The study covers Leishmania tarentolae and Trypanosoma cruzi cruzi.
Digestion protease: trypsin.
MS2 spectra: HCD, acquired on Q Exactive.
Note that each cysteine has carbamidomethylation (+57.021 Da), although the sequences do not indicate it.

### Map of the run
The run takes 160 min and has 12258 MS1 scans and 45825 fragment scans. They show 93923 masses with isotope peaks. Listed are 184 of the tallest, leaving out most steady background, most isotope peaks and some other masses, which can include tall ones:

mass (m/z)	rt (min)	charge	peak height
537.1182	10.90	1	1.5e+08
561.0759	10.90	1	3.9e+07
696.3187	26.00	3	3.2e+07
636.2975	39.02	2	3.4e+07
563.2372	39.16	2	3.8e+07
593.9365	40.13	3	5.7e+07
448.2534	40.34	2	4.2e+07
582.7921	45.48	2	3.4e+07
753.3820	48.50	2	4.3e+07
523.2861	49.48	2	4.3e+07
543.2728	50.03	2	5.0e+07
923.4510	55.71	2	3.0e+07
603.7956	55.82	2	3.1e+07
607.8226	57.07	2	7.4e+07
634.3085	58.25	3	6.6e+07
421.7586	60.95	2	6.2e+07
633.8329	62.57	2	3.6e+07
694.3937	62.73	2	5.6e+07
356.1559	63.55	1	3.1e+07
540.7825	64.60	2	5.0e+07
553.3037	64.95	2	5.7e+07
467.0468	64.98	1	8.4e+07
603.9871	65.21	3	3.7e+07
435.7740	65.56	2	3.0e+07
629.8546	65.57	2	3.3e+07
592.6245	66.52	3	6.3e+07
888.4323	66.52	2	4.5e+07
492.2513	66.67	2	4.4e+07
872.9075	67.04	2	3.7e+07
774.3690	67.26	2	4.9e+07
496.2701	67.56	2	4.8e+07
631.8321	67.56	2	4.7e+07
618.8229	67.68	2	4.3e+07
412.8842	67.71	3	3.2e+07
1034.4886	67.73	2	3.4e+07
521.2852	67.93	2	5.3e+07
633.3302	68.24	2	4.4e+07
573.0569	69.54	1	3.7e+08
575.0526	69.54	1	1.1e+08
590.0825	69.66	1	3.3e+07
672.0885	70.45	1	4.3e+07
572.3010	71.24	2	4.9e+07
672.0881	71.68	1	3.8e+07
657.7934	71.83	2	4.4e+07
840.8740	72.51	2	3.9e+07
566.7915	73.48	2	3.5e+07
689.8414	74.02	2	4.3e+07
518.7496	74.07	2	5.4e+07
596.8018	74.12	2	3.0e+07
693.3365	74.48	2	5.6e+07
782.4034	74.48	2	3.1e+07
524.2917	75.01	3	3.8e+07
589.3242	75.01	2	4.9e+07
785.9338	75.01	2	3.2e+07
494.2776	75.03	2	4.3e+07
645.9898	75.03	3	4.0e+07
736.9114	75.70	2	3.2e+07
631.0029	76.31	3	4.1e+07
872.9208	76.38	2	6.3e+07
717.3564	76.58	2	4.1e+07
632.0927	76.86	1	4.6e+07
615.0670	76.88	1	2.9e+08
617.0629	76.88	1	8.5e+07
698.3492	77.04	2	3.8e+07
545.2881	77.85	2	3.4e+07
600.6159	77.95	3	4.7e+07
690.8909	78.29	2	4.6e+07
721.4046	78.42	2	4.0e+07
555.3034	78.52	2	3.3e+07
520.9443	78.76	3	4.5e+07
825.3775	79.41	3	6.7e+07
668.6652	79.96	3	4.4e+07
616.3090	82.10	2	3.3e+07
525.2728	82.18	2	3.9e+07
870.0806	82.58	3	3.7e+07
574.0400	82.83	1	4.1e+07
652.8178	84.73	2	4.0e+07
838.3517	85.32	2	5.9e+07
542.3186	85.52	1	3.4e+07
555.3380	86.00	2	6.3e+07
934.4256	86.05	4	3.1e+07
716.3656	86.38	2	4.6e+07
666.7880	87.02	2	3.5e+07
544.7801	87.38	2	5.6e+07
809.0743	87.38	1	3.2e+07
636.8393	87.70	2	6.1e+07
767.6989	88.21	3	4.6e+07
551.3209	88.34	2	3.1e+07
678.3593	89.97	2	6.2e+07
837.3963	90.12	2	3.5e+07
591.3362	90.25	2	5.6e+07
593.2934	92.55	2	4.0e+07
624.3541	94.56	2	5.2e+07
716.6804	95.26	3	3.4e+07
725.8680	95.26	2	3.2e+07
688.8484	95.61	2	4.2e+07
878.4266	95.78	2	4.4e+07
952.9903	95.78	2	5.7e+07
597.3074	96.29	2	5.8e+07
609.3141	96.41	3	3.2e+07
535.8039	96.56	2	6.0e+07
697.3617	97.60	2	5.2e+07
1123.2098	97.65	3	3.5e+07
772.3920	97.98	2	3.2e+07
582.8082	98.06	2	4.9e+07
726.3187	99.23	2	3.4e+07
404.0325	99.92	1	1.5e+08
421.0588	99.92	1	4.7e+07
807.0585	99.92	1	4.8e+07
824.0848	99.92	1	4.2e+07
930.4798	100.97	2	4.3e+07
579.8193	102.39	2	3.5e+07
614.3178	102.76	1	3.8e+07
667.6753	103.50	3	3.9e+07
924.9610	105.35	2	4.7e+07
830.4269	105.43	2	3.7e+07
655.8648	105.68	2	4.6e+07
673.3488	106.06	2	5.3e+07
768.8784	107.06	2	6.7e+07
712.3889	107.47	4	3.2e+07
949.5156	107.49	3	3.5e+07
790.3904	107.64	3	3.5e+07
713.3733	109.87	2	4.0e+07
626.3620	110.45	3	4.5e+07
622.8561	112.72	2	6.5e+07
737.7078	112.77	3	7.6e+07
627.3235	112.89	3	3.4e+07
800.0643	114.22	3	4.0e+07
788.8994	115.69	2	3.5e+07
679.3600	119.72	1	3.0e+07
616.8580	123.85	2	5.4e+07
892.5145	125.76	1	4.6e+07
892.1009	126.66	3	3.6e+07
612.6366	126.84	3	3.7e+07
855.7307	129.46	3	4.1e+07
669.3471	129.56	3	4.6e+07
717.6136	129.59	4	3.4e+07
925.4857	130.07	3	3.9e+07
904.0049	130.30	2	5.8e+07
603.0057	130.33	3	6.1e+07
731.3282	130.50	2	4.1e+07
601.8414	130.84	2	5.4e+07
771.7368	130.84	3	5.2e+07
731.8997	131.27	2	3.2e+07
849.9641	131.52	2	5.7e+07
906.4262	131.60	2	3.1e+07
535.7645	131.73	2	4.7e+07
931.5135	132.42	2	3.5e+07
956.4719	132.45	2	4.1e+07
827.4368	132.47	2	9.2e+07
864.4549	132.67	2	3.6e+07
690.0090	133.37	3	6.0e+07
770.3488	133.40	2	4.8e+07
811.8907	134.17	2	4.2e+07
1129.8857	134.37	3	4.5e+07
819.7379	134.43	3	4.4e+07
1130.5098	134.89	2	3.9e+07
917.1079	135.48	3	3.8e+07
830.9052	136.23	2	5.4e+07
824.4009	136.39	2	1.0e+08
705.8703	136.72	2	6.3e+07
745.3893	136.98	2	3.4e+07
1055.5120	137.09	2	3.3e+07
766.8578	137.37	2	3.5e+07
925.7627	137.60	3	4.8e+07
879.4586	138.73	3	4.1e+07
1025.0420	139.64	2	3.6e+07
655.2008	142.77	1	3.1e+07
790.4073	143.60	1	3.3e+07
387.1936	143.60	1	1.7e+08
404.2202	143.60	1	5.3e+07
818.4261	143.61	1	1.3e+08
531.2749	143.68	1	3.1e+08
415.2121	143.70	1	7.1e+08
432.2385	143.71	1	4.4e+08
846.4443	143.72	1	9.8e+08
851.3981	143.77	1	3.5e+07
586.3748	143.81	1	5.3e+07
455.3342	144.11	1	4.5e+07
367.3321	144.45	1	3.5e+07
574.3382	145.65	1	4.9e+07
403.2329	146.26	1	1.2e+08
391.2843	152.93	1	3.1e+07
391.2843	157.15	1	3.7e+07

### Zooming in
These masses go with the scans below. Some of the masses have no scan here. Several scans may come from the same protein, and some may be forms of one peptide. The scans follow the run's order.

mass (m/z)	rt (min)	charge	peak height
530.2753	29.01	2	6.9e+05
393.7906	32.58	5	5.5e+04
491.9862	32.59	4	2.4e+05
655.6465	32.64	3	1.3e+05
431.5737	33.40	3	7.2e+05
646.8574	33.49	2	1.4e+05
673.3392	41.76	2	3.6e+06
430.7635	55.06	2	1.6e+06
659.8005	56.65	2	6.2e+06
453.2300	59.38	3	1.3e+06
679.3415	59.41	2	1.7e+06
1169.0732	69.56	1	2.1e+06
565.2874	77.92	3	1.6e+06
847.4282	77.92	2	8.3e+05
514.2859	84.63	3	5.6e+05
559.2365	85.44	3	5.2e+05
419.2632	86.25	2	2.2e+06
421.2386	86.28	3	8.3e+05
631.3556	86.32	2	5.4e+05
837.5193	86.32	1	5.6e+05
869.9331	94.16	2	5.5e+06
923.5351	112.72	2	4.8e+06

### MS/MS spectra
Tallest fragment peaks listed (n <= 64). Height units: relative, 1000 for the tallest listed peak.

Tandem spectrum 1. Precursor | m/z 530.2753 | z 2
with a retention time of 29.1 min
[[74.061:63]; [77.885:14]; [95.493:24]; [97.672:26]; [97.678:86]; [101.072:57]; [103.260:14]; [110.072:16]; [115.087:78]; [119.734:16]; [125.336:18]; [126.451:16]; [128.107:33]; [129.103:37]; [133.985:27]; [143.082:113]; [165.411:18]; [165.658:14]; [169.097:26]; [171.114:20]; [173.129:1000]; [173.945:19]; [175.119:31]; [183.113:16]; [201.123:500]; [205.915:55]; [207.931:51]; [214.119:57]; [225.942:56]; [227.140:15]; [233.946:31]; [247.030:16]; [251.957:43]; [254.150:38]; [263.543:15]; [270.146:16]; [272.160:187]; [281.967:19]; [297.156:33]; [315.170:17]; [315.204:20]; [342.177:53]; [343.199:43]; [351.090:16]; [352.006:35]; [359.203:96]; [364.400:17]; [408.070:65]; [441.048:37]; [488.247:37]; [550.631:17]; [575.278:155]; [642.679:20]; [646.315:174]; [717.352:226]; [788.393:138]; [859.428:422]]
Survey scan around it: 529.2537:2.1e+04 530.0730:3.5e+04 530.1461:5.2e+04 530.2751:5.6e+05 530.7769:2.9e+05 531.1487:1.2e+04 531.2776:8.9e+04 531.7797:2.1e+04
Candidates: {"TVAAAASEPSR": "99%"}
Ion assignments:
74.061	a1
115.087	int AA-CO
143.082	int AA
171.114	int VA
173.129	a2
175.119	y1
183.113	b2-H2O
201.123	b2
214.119	int AAA
254.150	b3-H2O
272.160	b3
315.204	a4
342.177	y3-NH3
343.199	b4
359.203	y3
488.247	y4
575.278	y5
646.315	y6
717.352	y7
788.393	y8
859.428	y9

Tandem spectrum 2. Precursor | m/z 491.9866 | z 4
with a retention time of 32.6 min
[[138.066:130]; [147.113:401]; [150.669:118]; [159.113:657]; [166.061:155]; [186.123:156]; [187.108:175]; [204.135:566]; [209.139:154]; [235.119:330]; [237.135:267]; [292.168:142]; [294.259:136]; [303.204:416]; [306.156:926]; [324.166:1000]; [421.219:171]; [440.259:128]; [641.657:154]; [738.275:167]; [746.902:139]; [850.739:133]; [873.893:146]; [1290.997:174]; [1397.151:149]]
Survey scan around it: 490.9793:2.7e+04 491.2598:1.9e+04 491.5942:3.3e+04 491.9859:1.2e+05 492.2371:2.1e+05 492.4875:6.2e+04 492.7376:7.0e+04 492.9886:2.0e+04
Candidates: {"SVHPPSSSTERCEAHVGK": "90%"}
Ion assignments:
147.113	y1
159.113	a2
186.123	y2-H2O
187.108	b2
204.135	y2
209.139	int VH-CO
235.119	int HP
237.135	int VH
303.204	y3
306.156	b3-H2O
324.166	b3
421.219	b4
440.259	y4

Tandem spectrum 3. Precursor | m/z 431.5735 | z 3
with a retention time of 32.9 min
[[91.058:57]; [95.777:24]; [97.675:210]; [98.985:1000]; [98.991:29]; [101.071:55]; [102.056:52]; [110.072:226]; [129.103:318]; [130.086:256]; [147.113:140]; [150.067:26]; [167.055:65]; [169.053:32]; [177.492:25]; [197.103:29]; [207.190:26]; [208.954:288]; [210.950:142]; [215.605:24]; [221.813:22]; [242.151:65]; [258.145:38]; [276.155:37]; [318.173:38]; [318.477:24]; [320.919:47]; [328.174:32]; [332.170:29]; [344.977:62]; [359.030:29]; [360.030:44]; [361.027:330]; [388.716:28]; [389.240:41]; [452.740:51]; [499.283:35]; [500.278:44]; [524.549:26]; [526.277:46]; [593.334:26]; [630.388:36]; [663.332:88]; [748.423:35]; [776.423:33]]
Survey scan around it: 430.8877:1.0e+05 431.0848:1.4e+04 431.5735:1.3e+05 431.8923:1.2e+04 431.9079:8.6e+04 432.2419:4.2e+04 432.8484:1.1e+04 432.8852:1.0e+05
Candidates: {"GGGRPTHLQLEK": "99%"}
Ion assignments:
101.071	imm. Q
102.056	imm. E
110.072	imm. H
129.103	y1-H2O
130.086	y1-NH3
147.113	y1
258.145	y2-H2O
276.155	y2
328.174	b4
332.170	b7++
388.716	b8++
389.240	y3
452.740	b9++
499.283	y4-H2O
500.278	y4-NH3
526.277	b6
630.388	y5
663.332	b7
748.423	a8
776.423	b8

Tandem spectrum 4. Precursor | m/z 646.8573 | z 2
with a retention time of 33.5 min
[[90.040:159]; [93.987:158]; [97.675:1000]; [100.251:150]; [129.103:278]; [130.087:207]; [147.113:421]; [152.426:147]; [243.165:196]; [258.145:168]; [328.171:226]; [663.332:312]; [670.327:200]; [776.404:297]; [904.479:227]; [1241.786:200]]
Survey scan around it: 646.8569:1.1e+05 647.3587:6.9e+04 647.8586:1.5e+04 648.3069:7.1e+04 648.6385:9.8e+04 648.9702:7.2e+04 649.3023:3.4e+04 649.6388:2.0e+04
Same neutral mass as scan 3, in a different charge state. The peaks in common include scan 3's b4, b7 and y1.
Candidates: {"GGGRPTHLQLEK": "90%"}
Ion assignments:
129.103	y1-H2O
130.087	y1-NH3
147.113	y1
258.145	y2-H2O
328.171	b4
663.332	b7
776.404	b8
904.479	b9

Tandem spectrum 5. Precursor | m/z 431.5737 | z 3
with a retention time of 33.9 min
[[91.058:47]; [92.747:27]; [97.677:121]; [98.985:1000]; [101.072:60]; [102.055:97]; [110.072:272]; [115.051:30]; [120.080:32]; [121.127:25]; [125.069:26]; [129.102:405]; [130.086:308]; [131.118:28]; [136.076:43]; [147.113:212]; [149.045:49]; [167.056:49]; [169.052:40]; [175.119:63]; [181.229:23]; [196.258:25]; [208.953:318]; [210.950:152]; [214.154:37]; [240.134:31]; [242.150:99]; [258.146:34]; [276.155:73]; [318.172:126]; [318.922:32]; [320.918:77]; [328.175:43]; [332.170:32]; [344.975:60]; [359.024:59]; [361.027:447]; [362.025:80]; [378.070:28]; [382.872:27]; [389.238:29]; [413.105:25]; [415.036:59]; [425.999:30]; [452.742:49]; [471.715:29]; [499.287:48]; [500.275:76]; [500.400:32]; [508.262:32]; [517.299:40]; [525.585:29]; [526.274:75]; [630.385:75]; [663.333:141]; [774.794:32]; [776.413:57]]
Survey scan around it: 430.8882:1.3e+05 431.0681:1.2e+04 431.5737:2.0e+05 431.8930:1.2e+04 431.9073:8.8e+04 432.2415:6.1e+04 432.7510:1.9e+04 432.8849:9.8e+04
The same precursor as scan 3. The peaks in common include that scan's b7, b7++, b8, b9++, y1, y2, y3 and y5.
Candidates: {"GGGRPTHLQLEK": "99%"}
Ion assignments:
101.072	imm. Q
102.055	imm. E
110.072	imm. H
115.051	b2
129.102	y1-H2O
130.086	y1-NH3
147.113	y1
258.146	y2-H2O
276.155	y2
328.175	b4
332.170	b7++
389.238	y3
452.742	b9++
499.287	y4-H2O
500.275	y4-NH3
508.262	b6-H2O
517.299	y4
526.274	b6
630.385	y5
663.333	b7
776.413	b8

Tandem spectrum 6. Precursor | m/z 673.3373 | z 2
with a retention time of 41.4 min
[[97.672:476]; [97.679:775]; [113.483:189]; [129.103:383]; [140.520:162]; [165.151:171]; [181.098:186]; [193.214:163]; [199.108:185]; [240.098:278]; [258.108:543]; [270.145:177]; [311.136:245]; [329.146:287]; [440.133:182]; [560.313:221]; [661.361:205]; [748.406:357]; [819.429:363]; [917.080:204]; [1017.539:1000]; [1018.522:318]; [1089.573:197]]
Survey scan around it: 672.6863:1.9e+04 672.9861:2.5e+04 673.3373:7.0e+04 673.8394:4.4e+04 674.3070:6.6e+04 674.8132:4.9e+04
Candidates: {"QEAPTASTAAATAR": "90%"}
Ion assignments:
181.098	int PT-H2O
199.108	int PT
240.098	b2-H2O
258.108	b2
270.145	int APT
311.136	b3-H2O
329.146	b3
560.313	y6
661.361	y7
748.406	y8
819.429	y9
1017.539	y11

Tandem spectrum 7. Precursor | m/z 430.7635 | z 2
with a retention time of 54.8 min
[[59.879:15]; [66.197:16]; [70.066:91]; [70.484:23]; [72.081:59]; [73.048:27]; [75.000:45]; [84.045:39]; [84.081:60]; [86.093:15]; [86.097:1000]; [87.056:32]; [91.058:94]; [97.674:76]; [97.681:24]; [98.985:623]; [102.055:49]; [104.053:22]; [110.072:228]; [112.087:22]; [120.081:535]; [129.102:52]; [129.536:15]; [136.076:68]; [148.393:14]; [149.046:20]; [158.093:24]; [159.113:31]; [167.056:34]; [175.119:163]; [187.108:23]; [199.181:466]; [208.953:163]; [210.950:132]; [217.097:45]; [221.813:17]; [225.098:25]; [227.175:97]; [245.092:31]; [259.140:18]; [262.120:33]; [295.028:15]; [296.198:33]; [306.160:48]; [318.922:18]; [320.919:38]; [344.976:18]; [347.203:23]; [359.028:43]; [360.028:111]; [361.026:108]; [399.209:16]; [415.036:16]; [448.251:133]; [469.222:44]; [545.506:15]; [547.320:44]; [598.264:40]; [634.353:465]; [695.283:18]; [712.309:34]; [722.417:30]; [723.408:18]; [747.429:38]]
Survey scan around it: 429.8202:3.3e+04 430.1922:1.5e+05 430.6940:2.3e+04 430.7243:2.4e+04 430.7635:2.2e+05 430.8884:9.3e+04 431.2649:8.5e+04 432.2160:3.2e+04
Candidates: {"LLSVTATR": "99%"}
Ion assignments:
72.081	imm. V
86.097	imm. L/I
112.087	imm. R-NH3
158.093	y1-NH3
159.113	int SV-CO
175.119	y1
187.108	int SV
199.181	a2
227.175	b2
259.140	y2-NH3
296.198	b3-H2O
347.203	y3
448.251	y4
547.320	y5
634.353	y6
747.429	y7

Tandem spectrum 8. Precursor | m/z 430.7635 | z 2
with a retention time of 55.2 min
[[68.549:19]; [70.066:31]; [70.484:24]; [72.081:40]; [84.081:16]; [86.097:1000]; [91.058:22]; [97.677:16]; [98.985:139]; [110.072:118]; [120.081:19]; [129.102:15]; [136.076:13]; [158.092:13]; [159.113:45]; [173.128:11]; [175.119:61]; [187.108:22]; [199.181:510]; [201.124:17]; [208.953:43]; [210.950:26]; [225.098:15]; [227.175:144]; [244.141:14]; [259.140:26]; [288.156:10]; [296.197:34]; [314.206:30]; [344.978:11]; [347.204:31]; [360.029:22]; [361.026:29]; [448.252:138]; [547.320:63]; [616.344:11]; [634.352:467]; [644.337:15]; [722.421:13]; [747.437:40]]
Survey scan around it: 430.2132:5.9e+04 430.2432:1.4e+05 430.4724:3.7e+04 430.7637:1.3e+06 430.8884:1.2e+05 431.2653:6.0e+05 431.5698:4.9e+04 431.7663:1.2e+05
The same precursor as scan 7 and at about the same time. Recurring here: that scan's b2, y1, y3, y4, y5, y6 and y7.
Candidates: {"LLSVTATR": "99%"}
Ion assignments:
72.081	imm. V
86.097	imm. L/I
158.092	y1-NH3
159.113	int SV-CO
173.128	int LS-CO
175.119	y1
187.108	int SV
199.181	a2
201.124	int LS
227.175	b2
259.140	y2-NH3
288.156	int SVT
296.197	b3-H2O
314.206	b3
347.204	y3
448.252	y4
547.320	y5
616.344	y6-H2O
634.352	y6
747.437	y7

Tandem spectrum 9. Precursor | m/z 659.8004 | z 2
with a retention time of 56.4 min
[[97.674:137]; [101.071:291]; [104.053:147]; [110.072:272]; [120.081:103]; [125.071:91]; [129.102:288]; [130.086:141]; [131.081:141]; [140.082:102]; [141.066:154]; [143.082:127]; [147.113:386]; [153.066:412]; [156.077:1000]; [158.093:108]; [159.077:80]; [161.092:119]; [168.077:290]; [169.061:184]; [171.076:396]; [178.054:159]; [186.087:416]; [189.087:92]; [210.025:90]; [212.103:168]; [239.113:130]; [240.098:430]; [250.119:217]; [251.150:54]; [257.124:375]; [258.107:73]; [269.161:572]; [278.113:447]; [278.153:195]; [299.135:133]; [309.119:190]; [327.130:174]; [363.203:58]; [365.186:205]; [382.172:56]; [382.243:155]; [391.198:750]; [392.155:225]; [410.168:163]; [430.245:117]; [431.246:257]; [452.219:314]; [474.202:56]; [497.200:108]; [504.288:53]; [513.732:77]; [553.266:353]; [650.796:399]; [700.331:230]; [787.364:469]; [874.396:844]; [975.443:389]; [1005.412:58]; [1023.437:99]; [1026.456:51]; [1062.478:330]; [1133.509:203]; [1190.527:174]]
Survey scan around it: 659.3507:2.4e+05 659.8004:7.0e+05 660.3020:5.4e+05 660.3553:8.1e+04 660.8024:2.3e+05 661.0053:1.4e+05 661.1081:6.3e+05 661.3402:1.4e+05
Candidates: {"QGASTSSFTSSMK": "99%"}
Ion assignments:
101.071	a1
104.053	imm. M
120.081	imm. F
129.102	y1-H2O
130.086	y1-NH3
131.081	int AS-CO
141.066	int AS-H2O
147.113	y1
158.093	a2
159.077	int AS
161.092	int ST-CO
168.077	b2-H2O
169.061	b2-NH3
171.076	int ST-H2O
186.087	b2
189.087	int ST
239.113	b3-H2O
240.098	b3-NH3
257.124	b3
278.153	y2
327.130	b4-NH3
365.186	y3
452.219	y4
553.266	y5
650.796	prec-H2O++
700.331	y6
787.364	y7
874.396	y8
975.443	y9
1023.437	b11-H2O
1062.478	y10
1133.509	y11
1190.527	y12

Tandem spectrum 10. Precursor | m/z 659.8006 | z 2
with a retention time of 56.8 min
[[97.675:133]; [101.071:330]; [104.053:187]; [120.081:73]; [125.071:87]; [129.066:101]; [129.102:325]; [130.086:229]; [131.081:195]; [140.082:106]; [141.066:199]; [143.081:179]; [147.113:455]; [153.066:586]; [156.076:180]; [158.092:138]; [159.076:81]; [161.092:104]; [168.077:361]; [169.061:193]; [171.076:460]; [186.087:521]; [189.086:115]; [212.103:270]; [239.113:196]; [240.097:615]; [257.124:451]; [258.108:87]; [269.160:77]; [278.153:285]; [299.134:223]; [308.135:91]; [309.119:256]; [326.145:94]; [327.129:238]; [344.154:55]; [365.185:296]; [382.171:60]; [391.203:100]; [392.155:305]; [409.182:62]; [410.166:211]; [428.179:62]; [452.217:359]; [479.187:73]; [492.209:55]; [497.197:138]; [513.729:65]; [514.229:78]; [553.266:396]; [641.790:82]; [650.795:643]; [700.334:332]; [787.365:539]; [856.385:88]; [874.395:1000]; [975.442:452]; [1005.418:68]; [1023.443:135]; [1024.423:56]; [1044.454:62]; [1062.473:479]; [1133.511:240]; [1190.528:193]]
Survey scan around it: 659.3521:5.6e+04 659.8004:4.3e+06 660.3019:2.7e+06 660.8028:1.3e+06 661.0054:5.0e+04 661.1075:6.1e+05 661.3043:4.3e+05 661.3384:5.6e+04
Same precursor as scan 9 and at about the same time. Shared peaks include scan 9's y5, y6, y7, y8, y9, y10, y11 and y12.
Candidates: {"QGASTSSFTSSMK": "99%"}
Ion assignments:
101.071	a1
104.053	imm. M
120.081	imm. F
129.066	int GA
129.102	y1-H2O
130.086	y1-NH3
131.081	int AS-CO
141.066	int AS-H2O
147.113	y1
158.092	a2
159.076	int AS
161.092	int ST-CO
168.077	b2-H2O
169.061	b2-NH3
171.076	int ST-H2O
186.087	b2
189.086	int ST
239.113	b3-H2O
240.097	b3-NH3
257.124	b3
278.153	y2
326.145	b4-H2O
327.129	b4-NH3
344.154	b4
365.185	y3
428.179	b5-NH3
452.217	y4
514.229	b6-H2O
553.266	y5
650.795	prec-H2O++
700.334	y6
787.365	y7
856.385	y8-H2O
874.395	y8
975.442	y9
1023.443	b11-H2O
1024.423	b11-NH3
1062.473	y10
1133.511	y11
1190.528	y12

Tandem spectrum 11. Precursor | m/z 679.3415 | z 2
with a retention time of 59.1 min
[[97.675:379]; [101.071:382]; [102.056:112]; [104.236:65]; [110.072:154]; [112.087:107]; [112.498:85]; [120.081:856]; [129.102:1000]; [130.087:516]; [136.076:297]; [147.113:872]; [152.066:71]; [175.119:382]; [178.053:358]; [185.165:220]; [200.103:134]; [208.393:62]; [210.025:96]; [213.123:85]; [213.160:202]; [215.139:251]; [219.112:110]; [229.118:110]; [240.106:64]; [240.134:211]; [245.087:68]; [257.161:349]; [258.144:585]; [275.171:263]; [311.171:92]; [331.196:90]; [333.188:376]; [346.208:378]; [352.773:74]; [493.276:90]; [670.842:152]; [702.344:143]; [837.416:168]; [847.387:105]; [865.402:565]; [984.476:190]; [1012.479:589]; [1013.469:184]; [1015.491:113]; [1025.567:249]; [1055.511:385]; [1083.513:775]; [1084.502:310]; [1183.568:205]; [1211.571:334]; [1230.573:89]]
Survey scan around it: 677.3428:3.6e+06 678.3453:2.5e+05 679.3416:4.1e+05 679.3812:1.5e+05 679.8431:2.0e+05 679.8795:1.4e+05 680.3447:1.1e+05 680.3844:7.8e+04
Candidates: {"ELDRSTYFAQK": "99%"}
Ion assignments:
101.071	imm. Q
102.056	a1
112.087	imm. R-NH3
120.081	imm. F
129.102	y1-H2O
130.087	y1-NH3
136.076	imm. Y
147.113	y1
200.103	int AQ
215.139	a2
219.112	int FA
229.118	int LD
257.161	y2-H2O
258.144	y2-NH3
275.171	y2
346.208	y3
493.276	y4
702.344	b6
837.416	a7
847.387	b7-H2O
865.402	b7
984.476	a8
1012.479	b8
1055.511	a9
1083.513	b9
1183.568	a10
1211.571	b10

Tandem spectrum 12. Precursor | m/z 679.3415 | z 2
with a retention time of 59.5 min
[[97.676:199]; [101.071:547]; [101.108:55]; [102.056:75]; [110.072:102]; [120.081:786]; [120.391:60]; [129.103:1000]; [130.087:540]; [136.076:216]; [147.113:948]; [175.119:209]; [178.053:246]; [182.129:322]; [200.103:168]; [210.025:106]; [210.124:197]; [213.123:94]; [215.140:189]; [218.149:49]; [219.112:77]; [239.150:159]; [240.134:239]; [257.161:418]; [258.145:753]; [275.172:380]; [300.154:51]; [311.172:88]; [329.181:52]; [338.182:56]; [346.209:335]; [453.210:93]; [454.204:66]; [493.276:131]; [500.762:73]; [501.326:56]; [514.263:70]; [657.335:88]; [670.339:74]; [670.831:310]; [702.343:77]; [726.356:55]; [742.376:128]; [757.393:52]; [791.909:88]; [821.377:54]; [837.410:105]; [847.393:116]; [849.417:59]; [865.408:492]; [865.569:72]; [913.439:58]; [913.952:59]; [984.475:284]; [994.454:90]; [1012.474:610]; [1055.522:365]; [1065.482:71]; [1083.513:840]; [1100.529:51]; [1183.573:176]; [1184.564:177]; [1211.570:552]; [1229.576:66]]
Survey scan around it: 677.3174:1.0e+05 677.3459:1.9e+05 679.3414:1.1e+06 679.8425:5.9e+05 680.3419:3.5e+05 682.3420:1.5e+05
The same precursor as scan 11 and at about the same time. Shared peaks include scan 11's b7, b8, b9, b10, y1, y2, y3 and y4.
Candidates: {"ELDRSTYFAQK": "99%"}
Ion assignments:
101.071	imm. Q
101.108	imm. K
102.056	a1
120.081	imm. F
129.103	y1-H2O
130.087	y1-NH3
136.076	imm. Y
147.113	y1
200.103	int AQ
215.140	a2
219.112	int FA
257.161	y2-H2O
258.145	y2-NH3
275.172	y2
329.181	y3-NH3
346.209	y3
493.276	y4
500.762	y8++
514.263	b4
670.339	prec-H2O++
670.831	prec-NH3++
702.343	b6
757.393	y6
837.410	a7
847.393	b7-H2O
865.408	b7
984.475	a8
1012.474	b8
1055.522	a9
1083.513	b9
1183.573	a10
1211.570	b10

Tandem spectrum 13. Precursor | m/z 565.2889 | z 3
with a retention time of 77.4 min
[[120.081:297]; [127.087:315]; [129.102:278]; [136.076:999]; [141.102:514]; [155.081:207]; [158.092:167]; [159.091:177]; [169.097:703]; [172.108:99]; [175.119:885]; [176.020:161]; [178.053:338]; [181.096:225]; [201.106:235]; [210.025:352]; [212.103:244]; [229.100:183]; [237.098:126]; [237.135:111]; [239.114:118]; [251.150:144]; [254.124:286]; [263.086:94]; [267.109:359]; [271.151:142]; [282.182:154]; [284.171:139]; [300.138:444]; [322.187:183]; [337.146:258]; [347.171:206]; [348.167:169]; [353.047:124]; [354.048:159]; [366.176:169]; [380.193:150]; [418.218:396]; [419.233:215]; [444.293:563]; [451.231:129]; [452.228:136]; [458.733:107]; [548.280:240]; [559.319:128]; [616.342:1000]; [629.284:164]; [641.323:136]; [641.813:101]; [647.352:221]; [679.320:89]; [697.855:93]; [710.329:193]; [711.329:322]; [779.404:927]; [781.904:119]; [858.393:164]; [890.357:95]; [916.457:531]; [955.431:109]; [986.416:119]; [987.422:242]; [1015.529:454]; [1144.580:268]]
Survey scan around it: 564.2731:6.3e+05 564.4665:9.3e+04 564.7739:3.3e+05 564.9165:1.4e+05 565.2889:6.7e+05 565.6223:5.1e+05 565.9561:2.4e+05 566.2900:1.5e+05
Candidates: {"MPALHEVHYGDAVVR": "99%"}
Ion assignments:
136.076	imm. Y
141.102	int PA-CO
158.092	y1-NH3
169.097	int PA
175.119	y1
201.106	a2
229.100	b2
237.135	int VH
239.114	int HE-CO
251.150	int LH
267.109	int HE
282.182	int PAL
300.138	b3
322.187	int ALH
348.167	int HEV-H2O
366.176	int HEV
380.193	int LHE
444.293	y4
451.231	int ALHE
458.733	y8++
548.280	int PALHE
559.319	y5
616.342	y6
641.323	y11++
647.352	int PALHEV
679.320	b6
697.855	y12++
779.404	y7
781.904	y14++
916.457	y8
1015.529	y9
1144.580	y10

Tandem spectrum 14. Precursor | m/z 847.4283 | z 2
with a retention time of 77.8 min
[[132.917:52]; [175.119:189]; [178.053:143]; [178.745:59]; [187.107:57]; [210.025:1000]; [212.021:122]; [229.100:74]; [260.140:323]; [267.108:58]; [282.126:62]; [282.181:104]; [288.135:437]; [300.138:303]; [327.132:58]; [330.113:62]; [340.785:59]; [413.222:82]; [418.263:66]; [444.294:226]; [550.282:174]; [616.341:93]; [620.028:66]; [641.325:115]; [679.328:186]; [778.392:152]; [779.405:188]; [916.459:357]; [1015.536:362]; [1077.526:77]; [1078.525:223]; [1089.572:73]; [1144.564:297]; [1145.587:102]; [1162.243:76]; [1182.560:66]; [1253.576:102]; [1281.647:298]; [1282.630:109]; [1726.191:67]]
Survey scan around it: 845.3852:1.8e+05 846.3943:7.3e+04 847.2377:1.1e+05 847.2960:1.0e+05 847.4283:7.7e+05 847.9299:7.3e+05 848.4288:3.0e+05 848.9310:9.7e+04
Same neutral mass as scan 13, in a different charge state and at about the same time. The peaks in common include scan 13's y1, y4, y6, y7, y8, y9, y10 and y11++.
Candidates: {"MPALHEVHYGDAVVR": "99%"}
Ion assignments:
175.119	y1
229.100	b2
267.108	int HE
282.126	b3-H2O
282.181	int PAL
300.138	b3
413.222	b4
444.294	y4
550.282	b5
616.341	y6
641.325	y11++
679.328	b6
778.392	b7
779.405	y7
916.459	y8
1015.536	y9
1078.525	b9
1144.564	y10
1281.647	y11

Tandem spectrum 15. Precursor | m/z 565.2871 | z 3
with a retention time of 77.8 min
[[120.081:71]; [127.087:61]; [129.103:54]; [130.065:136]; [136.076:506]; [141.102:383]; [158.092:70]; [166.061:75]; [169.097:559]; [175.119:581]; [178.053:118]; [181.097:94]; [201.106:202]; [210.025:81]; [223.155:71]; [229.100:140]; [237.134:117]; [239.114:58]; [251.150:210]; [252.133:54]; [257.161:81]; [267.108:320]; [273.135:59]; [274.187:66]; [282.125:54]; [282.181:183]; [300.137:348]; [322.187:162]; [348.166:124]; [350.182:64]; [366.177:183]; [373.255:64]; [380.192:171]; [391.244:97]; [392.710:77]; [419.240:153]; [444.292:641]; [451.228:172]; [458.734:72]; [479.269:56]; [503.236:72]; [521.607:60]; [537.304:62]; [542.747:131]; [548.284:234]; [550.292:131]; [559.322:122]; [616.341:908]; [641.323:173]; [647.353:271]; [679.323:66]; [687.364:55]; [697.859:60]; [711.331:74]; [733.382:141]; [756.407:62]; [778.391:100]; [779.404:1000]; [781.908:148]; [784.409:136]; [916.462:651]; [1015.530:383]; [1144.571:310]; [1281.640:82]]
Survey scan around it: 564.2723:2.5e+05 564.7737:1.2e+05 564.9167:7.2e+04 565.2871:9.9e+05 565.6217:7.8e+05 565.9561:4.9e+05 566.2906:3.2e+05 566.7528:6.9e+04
The same neutral mass as scan 14, at another charge and at about the same time. Shared peaks include that scan's y4, y6, y7, y8, y9, y10, y11 and y11++.
Candidates: {"MPALHEVHYGDAVVR": "99%"}
Ion assignments:
136.076	imm. Y
141.102	int PA-CO
158.092	y1-NH3
169.097	int PA
175.119	y1
201.106	a2
223.155	int LH-CO
229.100	b2
237.134	int VH
239.114	int HE-CO
251.150	int LH
257.161	y2-NH3
267.108	int HE
274.187	y2
282.125	b3-H2O
282.181	int PAL
300.137	b3
322.187	int ALH
348.166	int HEV-H2O
366.177	int HEV
373.255	y3
380.192	int LHE
419.240	int PALH
444.292	y4
451.228	int ALHE
458.734	y8++
503.236	int HEVH
521.607	y14+++
548.284	int PALHE
559.322	y5
616.341	y6
641.323	y11++
647.353	int PALHEV
679.323	b6
697.859	y12++
733.382	y13++
778.391	b7
779.404	y7
781.908	y14++
916.462	y8
1015.530	y9
1144.571	y10
1281.640	y11

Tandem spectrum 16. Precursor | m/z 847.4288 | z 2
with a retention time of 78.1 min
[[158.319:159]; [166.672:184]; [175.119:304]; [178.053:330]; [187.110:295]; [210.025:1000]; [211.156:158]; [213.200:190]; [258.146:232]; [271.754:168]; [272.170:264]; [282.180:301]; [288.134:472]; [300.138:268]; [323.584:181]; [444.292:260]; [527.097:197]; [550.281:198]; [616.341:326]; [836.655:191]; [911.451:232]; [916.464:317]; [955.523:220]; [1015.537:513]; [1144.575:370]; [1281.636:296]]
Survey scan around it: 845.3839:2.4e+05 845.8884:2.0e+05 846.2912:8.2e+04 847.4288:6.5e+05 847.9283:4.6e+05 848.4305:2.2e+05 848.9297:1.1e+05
Same precursor as scan 14 and at about the same time. Recurring here: that scan's b5, y1, y4, y6, y8, y9, y10 and y11.
Candidates: {"MPALHEVHYGDAVVR": "99%"}
Ion assignments:
175.119	y1
282.180	int PAL
300.138	b3
444.292	y4
550.281	b5
616.341	y6
916.464	y8
1015.537	y9
1144.575	y10
1281.636	y11

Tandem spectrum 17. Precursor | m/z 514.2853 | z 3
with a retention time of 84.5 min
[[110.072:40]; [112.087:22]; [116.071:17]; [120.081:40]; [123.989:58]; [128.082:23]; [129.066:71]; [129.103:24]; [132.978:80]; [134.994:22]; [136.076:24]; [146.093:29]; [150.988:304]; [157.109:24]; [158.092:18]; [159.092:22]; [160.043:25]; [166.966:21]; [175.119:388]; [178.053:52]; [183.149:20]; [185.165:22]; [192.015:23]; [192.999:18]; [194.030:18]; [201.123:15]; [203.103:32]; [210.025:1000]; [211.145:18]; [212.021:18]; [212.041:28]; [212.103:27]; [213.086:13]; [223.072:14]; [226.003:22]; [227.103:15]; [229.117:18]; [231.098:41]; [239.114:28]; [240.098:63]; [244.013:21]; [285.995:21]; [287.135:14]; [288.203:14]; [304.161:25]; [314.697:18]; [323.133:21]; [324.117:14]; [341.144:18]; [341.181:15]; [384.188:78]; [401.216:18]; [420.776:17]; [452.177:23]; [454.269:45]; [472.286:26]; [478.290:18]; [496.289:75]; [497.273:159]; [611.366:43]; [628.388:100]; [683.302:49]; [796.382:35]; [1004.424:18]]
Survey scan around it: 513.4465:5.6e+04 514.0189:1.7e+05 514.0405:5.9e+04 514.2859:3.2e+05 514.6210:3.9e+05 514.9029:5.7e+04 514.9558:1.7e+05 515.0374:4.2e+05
Candidates: {"QQTEVDLVPSLRR": "90%"}
Ion assignments:
112.087	imm. R-NH3
157.109	y1-H2O
158.092	y1-NH3
175.119	y1
239.114	b2-H2O
240.098	b2-NH3
314.697	y5++
341.144	b3-NH3
420.776	y7++
478.290	y8++
611.366	y5-NH3
628.388	y5
683.302	b6-H2O
796.382	b7-H2O

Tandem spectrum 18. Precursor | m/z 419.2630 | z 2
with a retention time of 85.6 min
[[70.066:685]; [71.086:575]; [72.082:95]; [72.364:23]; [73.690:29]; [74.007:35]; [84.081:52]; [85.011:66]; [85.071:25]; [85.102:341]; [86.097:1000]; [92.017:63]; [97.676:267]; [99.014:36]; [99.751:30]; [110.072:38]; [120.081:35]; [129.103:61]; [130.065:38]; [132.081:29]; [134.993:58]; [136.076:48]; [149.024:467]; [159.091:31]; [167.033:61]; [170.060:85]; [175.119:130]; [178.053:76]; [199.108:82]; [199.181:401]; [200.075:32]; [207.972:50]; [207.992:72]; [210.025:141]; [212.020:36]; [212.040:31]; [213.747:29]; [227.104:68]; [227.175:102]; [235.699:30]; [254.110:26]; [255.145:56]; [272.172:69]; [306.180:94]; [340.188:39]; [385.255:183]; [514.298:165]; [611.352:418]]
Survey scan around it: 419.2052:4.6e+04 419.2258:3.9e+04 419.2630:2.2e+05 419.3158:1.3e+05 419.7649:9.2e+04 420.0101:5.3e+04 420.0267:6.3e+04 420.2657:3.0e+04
Candidates: {"LLPELPR": "99%"}
Ion assignments:
70.066	imm. P
86.097	imm. L/I
175.119	y1
199.108	int PE-CO
199.181	a2
227.104	int PE
227.175	b2
255.145	y2-NH3
272.172	y2
306.180	y5++
340.188	int LPE
385.255	y3
514.298	y4
611.352	y5

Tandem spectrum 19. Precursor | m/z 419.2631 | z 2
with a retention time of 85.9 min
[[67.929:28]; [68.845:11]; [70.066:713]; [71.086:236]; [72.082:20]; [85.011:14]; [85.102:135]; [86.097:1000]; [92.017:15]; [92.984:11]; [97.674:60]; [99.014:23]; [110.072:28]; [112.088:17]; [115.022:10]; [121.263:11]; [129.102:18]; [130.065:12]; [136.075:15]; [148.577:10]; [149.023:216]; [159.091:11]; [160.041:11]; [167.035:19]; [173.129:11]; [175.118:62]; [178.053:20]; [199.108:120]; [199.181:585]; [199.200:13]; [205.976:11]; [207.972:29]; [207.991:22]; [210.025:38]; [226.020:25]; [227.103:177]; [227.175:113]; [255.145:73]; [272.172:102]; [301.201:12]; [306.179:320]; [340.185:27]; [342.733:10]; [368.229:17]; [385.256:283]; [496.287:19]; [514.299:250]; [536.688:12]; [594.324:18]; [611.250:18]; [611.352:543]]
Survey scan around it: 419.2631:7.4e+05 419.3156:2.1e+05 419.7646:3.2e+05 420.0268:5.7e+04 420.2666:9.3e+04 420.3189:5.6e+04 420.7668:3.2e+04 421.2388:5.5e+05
The same precursor as scan 18 and at about the same time. Recurring here: scan 18's b2, y1, y2, y3, y4, y5 and y5++.
Candidates: {"LLPELPR": "99%"}
Ion assignments:
70.066	imm. P
86.097	imm. L/I
112.088	imm. R-NH3
175.118	y1
199.108	int PE-CO
199.181	a2
227.103	int PE
227.175	b2
255.145	y2-NH3
272.172	y2
306.179	y5++
340.185	int LPE
368.229	y3-NH3
385.256	y3
496.287	y4-H2O
514.299	y4
594.324	y5-NH3
611.352	y5

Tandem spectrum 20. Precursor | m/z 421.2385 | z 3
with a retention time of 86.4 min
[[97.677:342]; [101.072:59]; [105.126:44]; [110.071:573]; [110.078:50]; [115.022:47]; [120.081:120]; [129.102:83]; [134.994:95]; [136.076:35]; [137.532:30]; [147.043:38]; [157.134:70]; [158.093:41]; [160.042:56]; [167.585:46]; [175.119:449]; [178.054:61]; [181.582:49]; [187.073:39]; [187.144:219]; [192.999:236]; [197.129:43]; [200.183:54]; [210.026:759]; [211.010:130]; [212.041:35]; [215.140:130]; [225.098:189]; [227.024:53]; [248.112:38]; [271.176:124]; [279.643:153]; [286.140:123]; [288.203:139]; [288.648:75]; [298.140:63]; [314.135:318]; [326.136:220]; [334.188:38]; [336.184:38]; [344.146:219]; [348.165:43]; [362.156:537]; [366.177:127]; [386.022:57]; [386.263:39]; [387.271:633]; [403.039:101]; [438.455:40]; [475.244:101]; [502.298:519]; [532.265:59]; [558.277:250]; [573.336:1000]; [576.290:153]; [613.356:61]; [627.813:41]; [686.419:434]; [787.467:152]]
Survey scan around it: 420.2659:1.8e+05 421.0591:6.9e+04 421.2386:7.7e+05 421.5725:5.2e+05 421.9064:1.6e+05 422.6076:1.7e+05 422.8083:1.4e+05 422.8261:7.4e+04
Candidates: {"HSHLTLADVIR": "99%"}
Ion assignments:
110.071	imm. H
158.093	y1-NH3
175.119	y1
181.582	b3++
187.073	int AD
187.144	int LT-CO
197.129	int LT-H2O
215.140	int LT
225.098	b2
271.176	y2-NH3
279.643	b5-H2O++
286.140	int ADV
288.203	y2
288.648	b5++
336.184	b6-H2O++
344.146	b3-H2O
362.156	b3
387.271	y3
475.244	b4
502.298	y4
558.277	b5-H2O
573.336	y5
576.290	b5
686.419	y6
787.467	y7

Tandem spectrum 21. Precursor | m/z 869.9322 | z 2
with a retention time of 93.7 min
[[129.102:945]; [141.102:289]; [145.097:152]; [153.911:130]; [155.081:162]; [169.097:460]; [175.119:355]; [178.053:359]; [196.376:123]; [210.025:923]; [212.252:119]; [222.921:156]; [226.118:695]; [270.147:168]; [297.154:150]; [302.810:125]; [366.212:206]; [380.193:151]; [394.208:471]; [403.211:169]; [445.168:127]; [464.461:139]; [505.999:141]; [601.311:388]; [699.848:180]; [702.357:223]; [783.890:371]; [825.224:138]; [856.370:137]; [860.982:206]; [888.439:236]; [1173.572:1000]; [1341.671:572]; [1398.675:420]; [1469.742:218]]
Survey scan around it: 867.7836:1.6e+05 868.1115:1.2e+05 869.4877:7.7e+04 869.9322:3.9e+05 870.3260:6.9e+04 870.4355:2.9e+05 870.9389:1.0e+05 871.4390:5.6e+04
Candidates: {"TAPAGPAPSTWTPTPMR": "99%"}
Ion assignments:
141.102	int AP-CO
145.097	a2
155.081	b2-H2O
169.097	int AP
175.119	y1
226.118	int PAG
270.147	b3
297.154	int APAG
380.193	b5-H2O
394.208	int PAGPA
403.211	y3
601.311	y5
699.848	y13++
702.357	y6
783.890	y15++
888.439	y7
1173.572	y10
1341.671	y12
1398.675	y13
1469.742	y14

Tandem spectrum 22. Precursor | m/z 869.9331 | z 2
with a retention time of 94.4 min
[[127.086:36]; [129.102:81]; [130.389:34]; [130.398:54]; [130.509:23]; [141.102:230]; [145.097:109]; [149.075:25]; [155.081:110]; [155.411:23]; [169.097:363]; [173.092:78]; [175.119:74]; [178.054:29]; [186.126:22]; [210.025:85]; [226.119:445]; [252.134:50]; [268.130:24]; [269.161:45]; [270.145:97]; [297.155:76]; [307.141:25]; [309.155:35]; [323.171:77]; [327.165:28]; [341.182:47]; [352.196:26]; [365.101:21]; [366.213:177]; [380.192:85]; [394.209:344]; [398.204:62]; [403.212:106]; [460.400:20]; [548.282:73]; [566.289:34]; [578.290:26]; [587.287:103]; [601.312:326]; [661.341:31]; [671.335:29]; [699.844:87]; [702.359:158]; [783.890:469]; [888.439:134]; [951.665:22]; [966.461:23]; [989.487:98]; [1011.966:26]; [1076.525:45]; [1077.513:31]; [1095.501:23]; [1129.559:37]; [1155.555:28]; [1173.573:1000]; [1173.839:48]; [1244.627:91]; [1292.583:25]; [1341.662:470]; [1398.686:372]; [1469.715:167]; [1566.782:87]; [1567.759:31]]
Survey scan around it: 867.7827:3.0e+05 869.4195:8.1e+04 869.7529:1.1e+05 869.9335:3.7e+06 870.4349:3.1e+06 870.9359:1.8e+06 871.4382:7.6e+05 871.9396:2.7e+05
Same precursor as scan 21. Shared peaks include scan 21's y6, y7, y10, y12, y13, y13++, y14 and y15++.
Candidates: {"TAPAGPAPSTWTPTPMR": "99%"}
Ion assignments:
141.102	int AP-CO
145.097	a2
155.081	b2-H2O
169.097	int AP
173.092	b2
175.119	y1
226.119	int PAG
252.134	b3-H2O
270.145	b3
297.155	int APAG
323.171	b4-H2O
341.182	b4
380.192	b5-H2O
394.209	int PAGPA
398.204	b5
403.212	y3
548.282	b7-H2O
566.289	b7
587.287	y10++
601.312	y5
671.335	y12++
699.844	y13++
702.359	y6
783.890	y15++
888.439	y7
989.487	y8
1076.525	y9
1155.555	y10-H2O
1173.573	y10
1341.662	y12
1398.686	y13
1469.715	y14
1566.782	y15

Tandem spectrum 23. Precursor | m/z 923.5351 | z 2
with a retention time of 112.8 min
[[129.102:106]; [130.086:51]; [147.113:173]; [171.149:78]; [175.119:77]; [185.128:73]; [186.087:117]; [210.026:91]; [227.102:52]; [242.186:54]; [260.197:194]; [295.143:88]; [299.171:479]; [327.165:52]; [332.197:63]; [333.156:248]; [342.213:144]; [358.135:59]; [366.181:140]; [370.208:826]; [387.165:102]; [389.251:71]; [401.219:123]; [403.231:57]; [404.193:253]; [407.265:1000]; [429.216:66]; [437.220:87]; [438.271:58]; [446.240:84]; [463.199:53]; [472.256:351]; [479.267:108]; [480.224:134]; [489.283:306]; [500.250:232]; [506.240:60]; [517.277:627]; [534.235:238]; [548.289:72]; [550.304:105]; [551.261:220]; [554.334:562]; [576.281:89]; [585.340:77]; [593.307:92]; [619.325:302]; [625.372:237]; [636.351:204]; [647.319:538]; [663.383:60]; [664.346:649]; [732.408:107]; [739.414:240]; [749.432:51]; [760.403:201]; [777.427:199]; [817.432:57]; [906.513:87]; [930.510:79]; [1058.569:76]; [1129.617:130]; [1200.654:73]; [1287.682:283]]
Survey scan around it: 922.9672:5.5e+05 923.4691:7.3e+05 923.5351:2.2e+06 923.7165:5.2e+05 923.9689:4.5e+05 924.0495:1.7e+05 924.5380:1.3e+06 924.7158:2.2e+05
Candidates: unassigned

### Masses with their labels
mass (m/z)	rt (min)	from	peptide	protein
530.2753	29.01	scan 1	TVAAAASEPSR	Uncharacterized protein (A0A640KCT2)
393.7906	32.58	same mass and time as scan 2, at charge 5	SVHPPSSSTERCEAHVGK	Uncharacterized protein (A0A640KCT2)
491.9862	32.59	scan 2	SVHPPSSSTERCEAHVGK	Uncharacterized protein (A0A640KCT2)
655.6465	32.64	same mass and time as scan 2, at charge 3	SVHPPSSSTERCEAHVGK	Uncharacterized protein (A0A640KCT2)
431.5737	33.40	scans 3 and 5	GGGRPTHLQLEK	Uncharacterized protein (A0A640KCT2)
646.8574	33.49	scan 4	GGGRPTHLQLEK	Uncharacterized protein (A0A640KCT2)
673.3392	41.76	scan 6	QEAPTASTAAATAR	Uncharacterized protein (A0A640KCT2)
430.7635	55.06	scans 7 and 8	LLSVTATR	Uncharacterized protein (A0A640KCT2)
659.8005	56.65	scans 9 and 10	QGASTSSFTSSMK	Uncharacterized protein (A0A640KCT2)
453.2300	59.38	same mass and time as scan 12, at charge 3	ELDRSTYFAQK	Uncharacterized protein (A0A640KCT2)
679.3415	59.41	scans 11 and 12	ELDRSTYFAQK	Uncharacterized protein (A0A640KCT2)
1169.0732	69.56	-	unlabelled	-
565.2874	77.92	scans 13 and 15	MPALHEVHYGDAVVR	Uncharacterized protein (A0A640KCT2)
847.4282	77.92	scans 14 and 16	MPALHEVHYGDAVVR	Uncharacterized protein (A0A640KCT2)
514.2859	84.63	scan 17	QQTEVDLVPSLRR	Uncharacterized protein (A0A640KCT2)
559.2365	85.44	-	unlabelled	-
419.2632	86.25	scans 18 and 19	LLPELPR	Uncharacterized protein (A0A640KCT2)
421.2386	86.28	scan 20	HSHLTLADVIR	Uncharacterized protein (A0A640KCT2)
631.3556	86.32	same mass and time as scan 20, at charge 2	HSHLTLADVIR	Uncharacterized protein (A0A640KCT2)
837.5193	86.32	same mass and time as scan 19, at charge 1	LLPELPR	Uncharacterized protein (A0A640KCT2)
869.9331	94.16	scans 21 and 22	TAPAGPAPSTWTPTPMR	Uncharacterized protein (A0A640KCT2)
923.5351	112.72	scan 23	unlabelled	-

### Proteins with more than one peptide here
- Scans 1, 2, 3, 4, 5, 6, 7, 8, 9, 10, 11, 12, 13, 14, 15, 16, 17, 18, 19, 20, 21 and 22: 12 peptides of Uncharacterized protein (LtaPh_0304900, A0A640KCT2). These scans cover residues 47-64, 87-111, 150-161, 184-229, 279-303, 389-401 and 449-459 of its 2162 residues.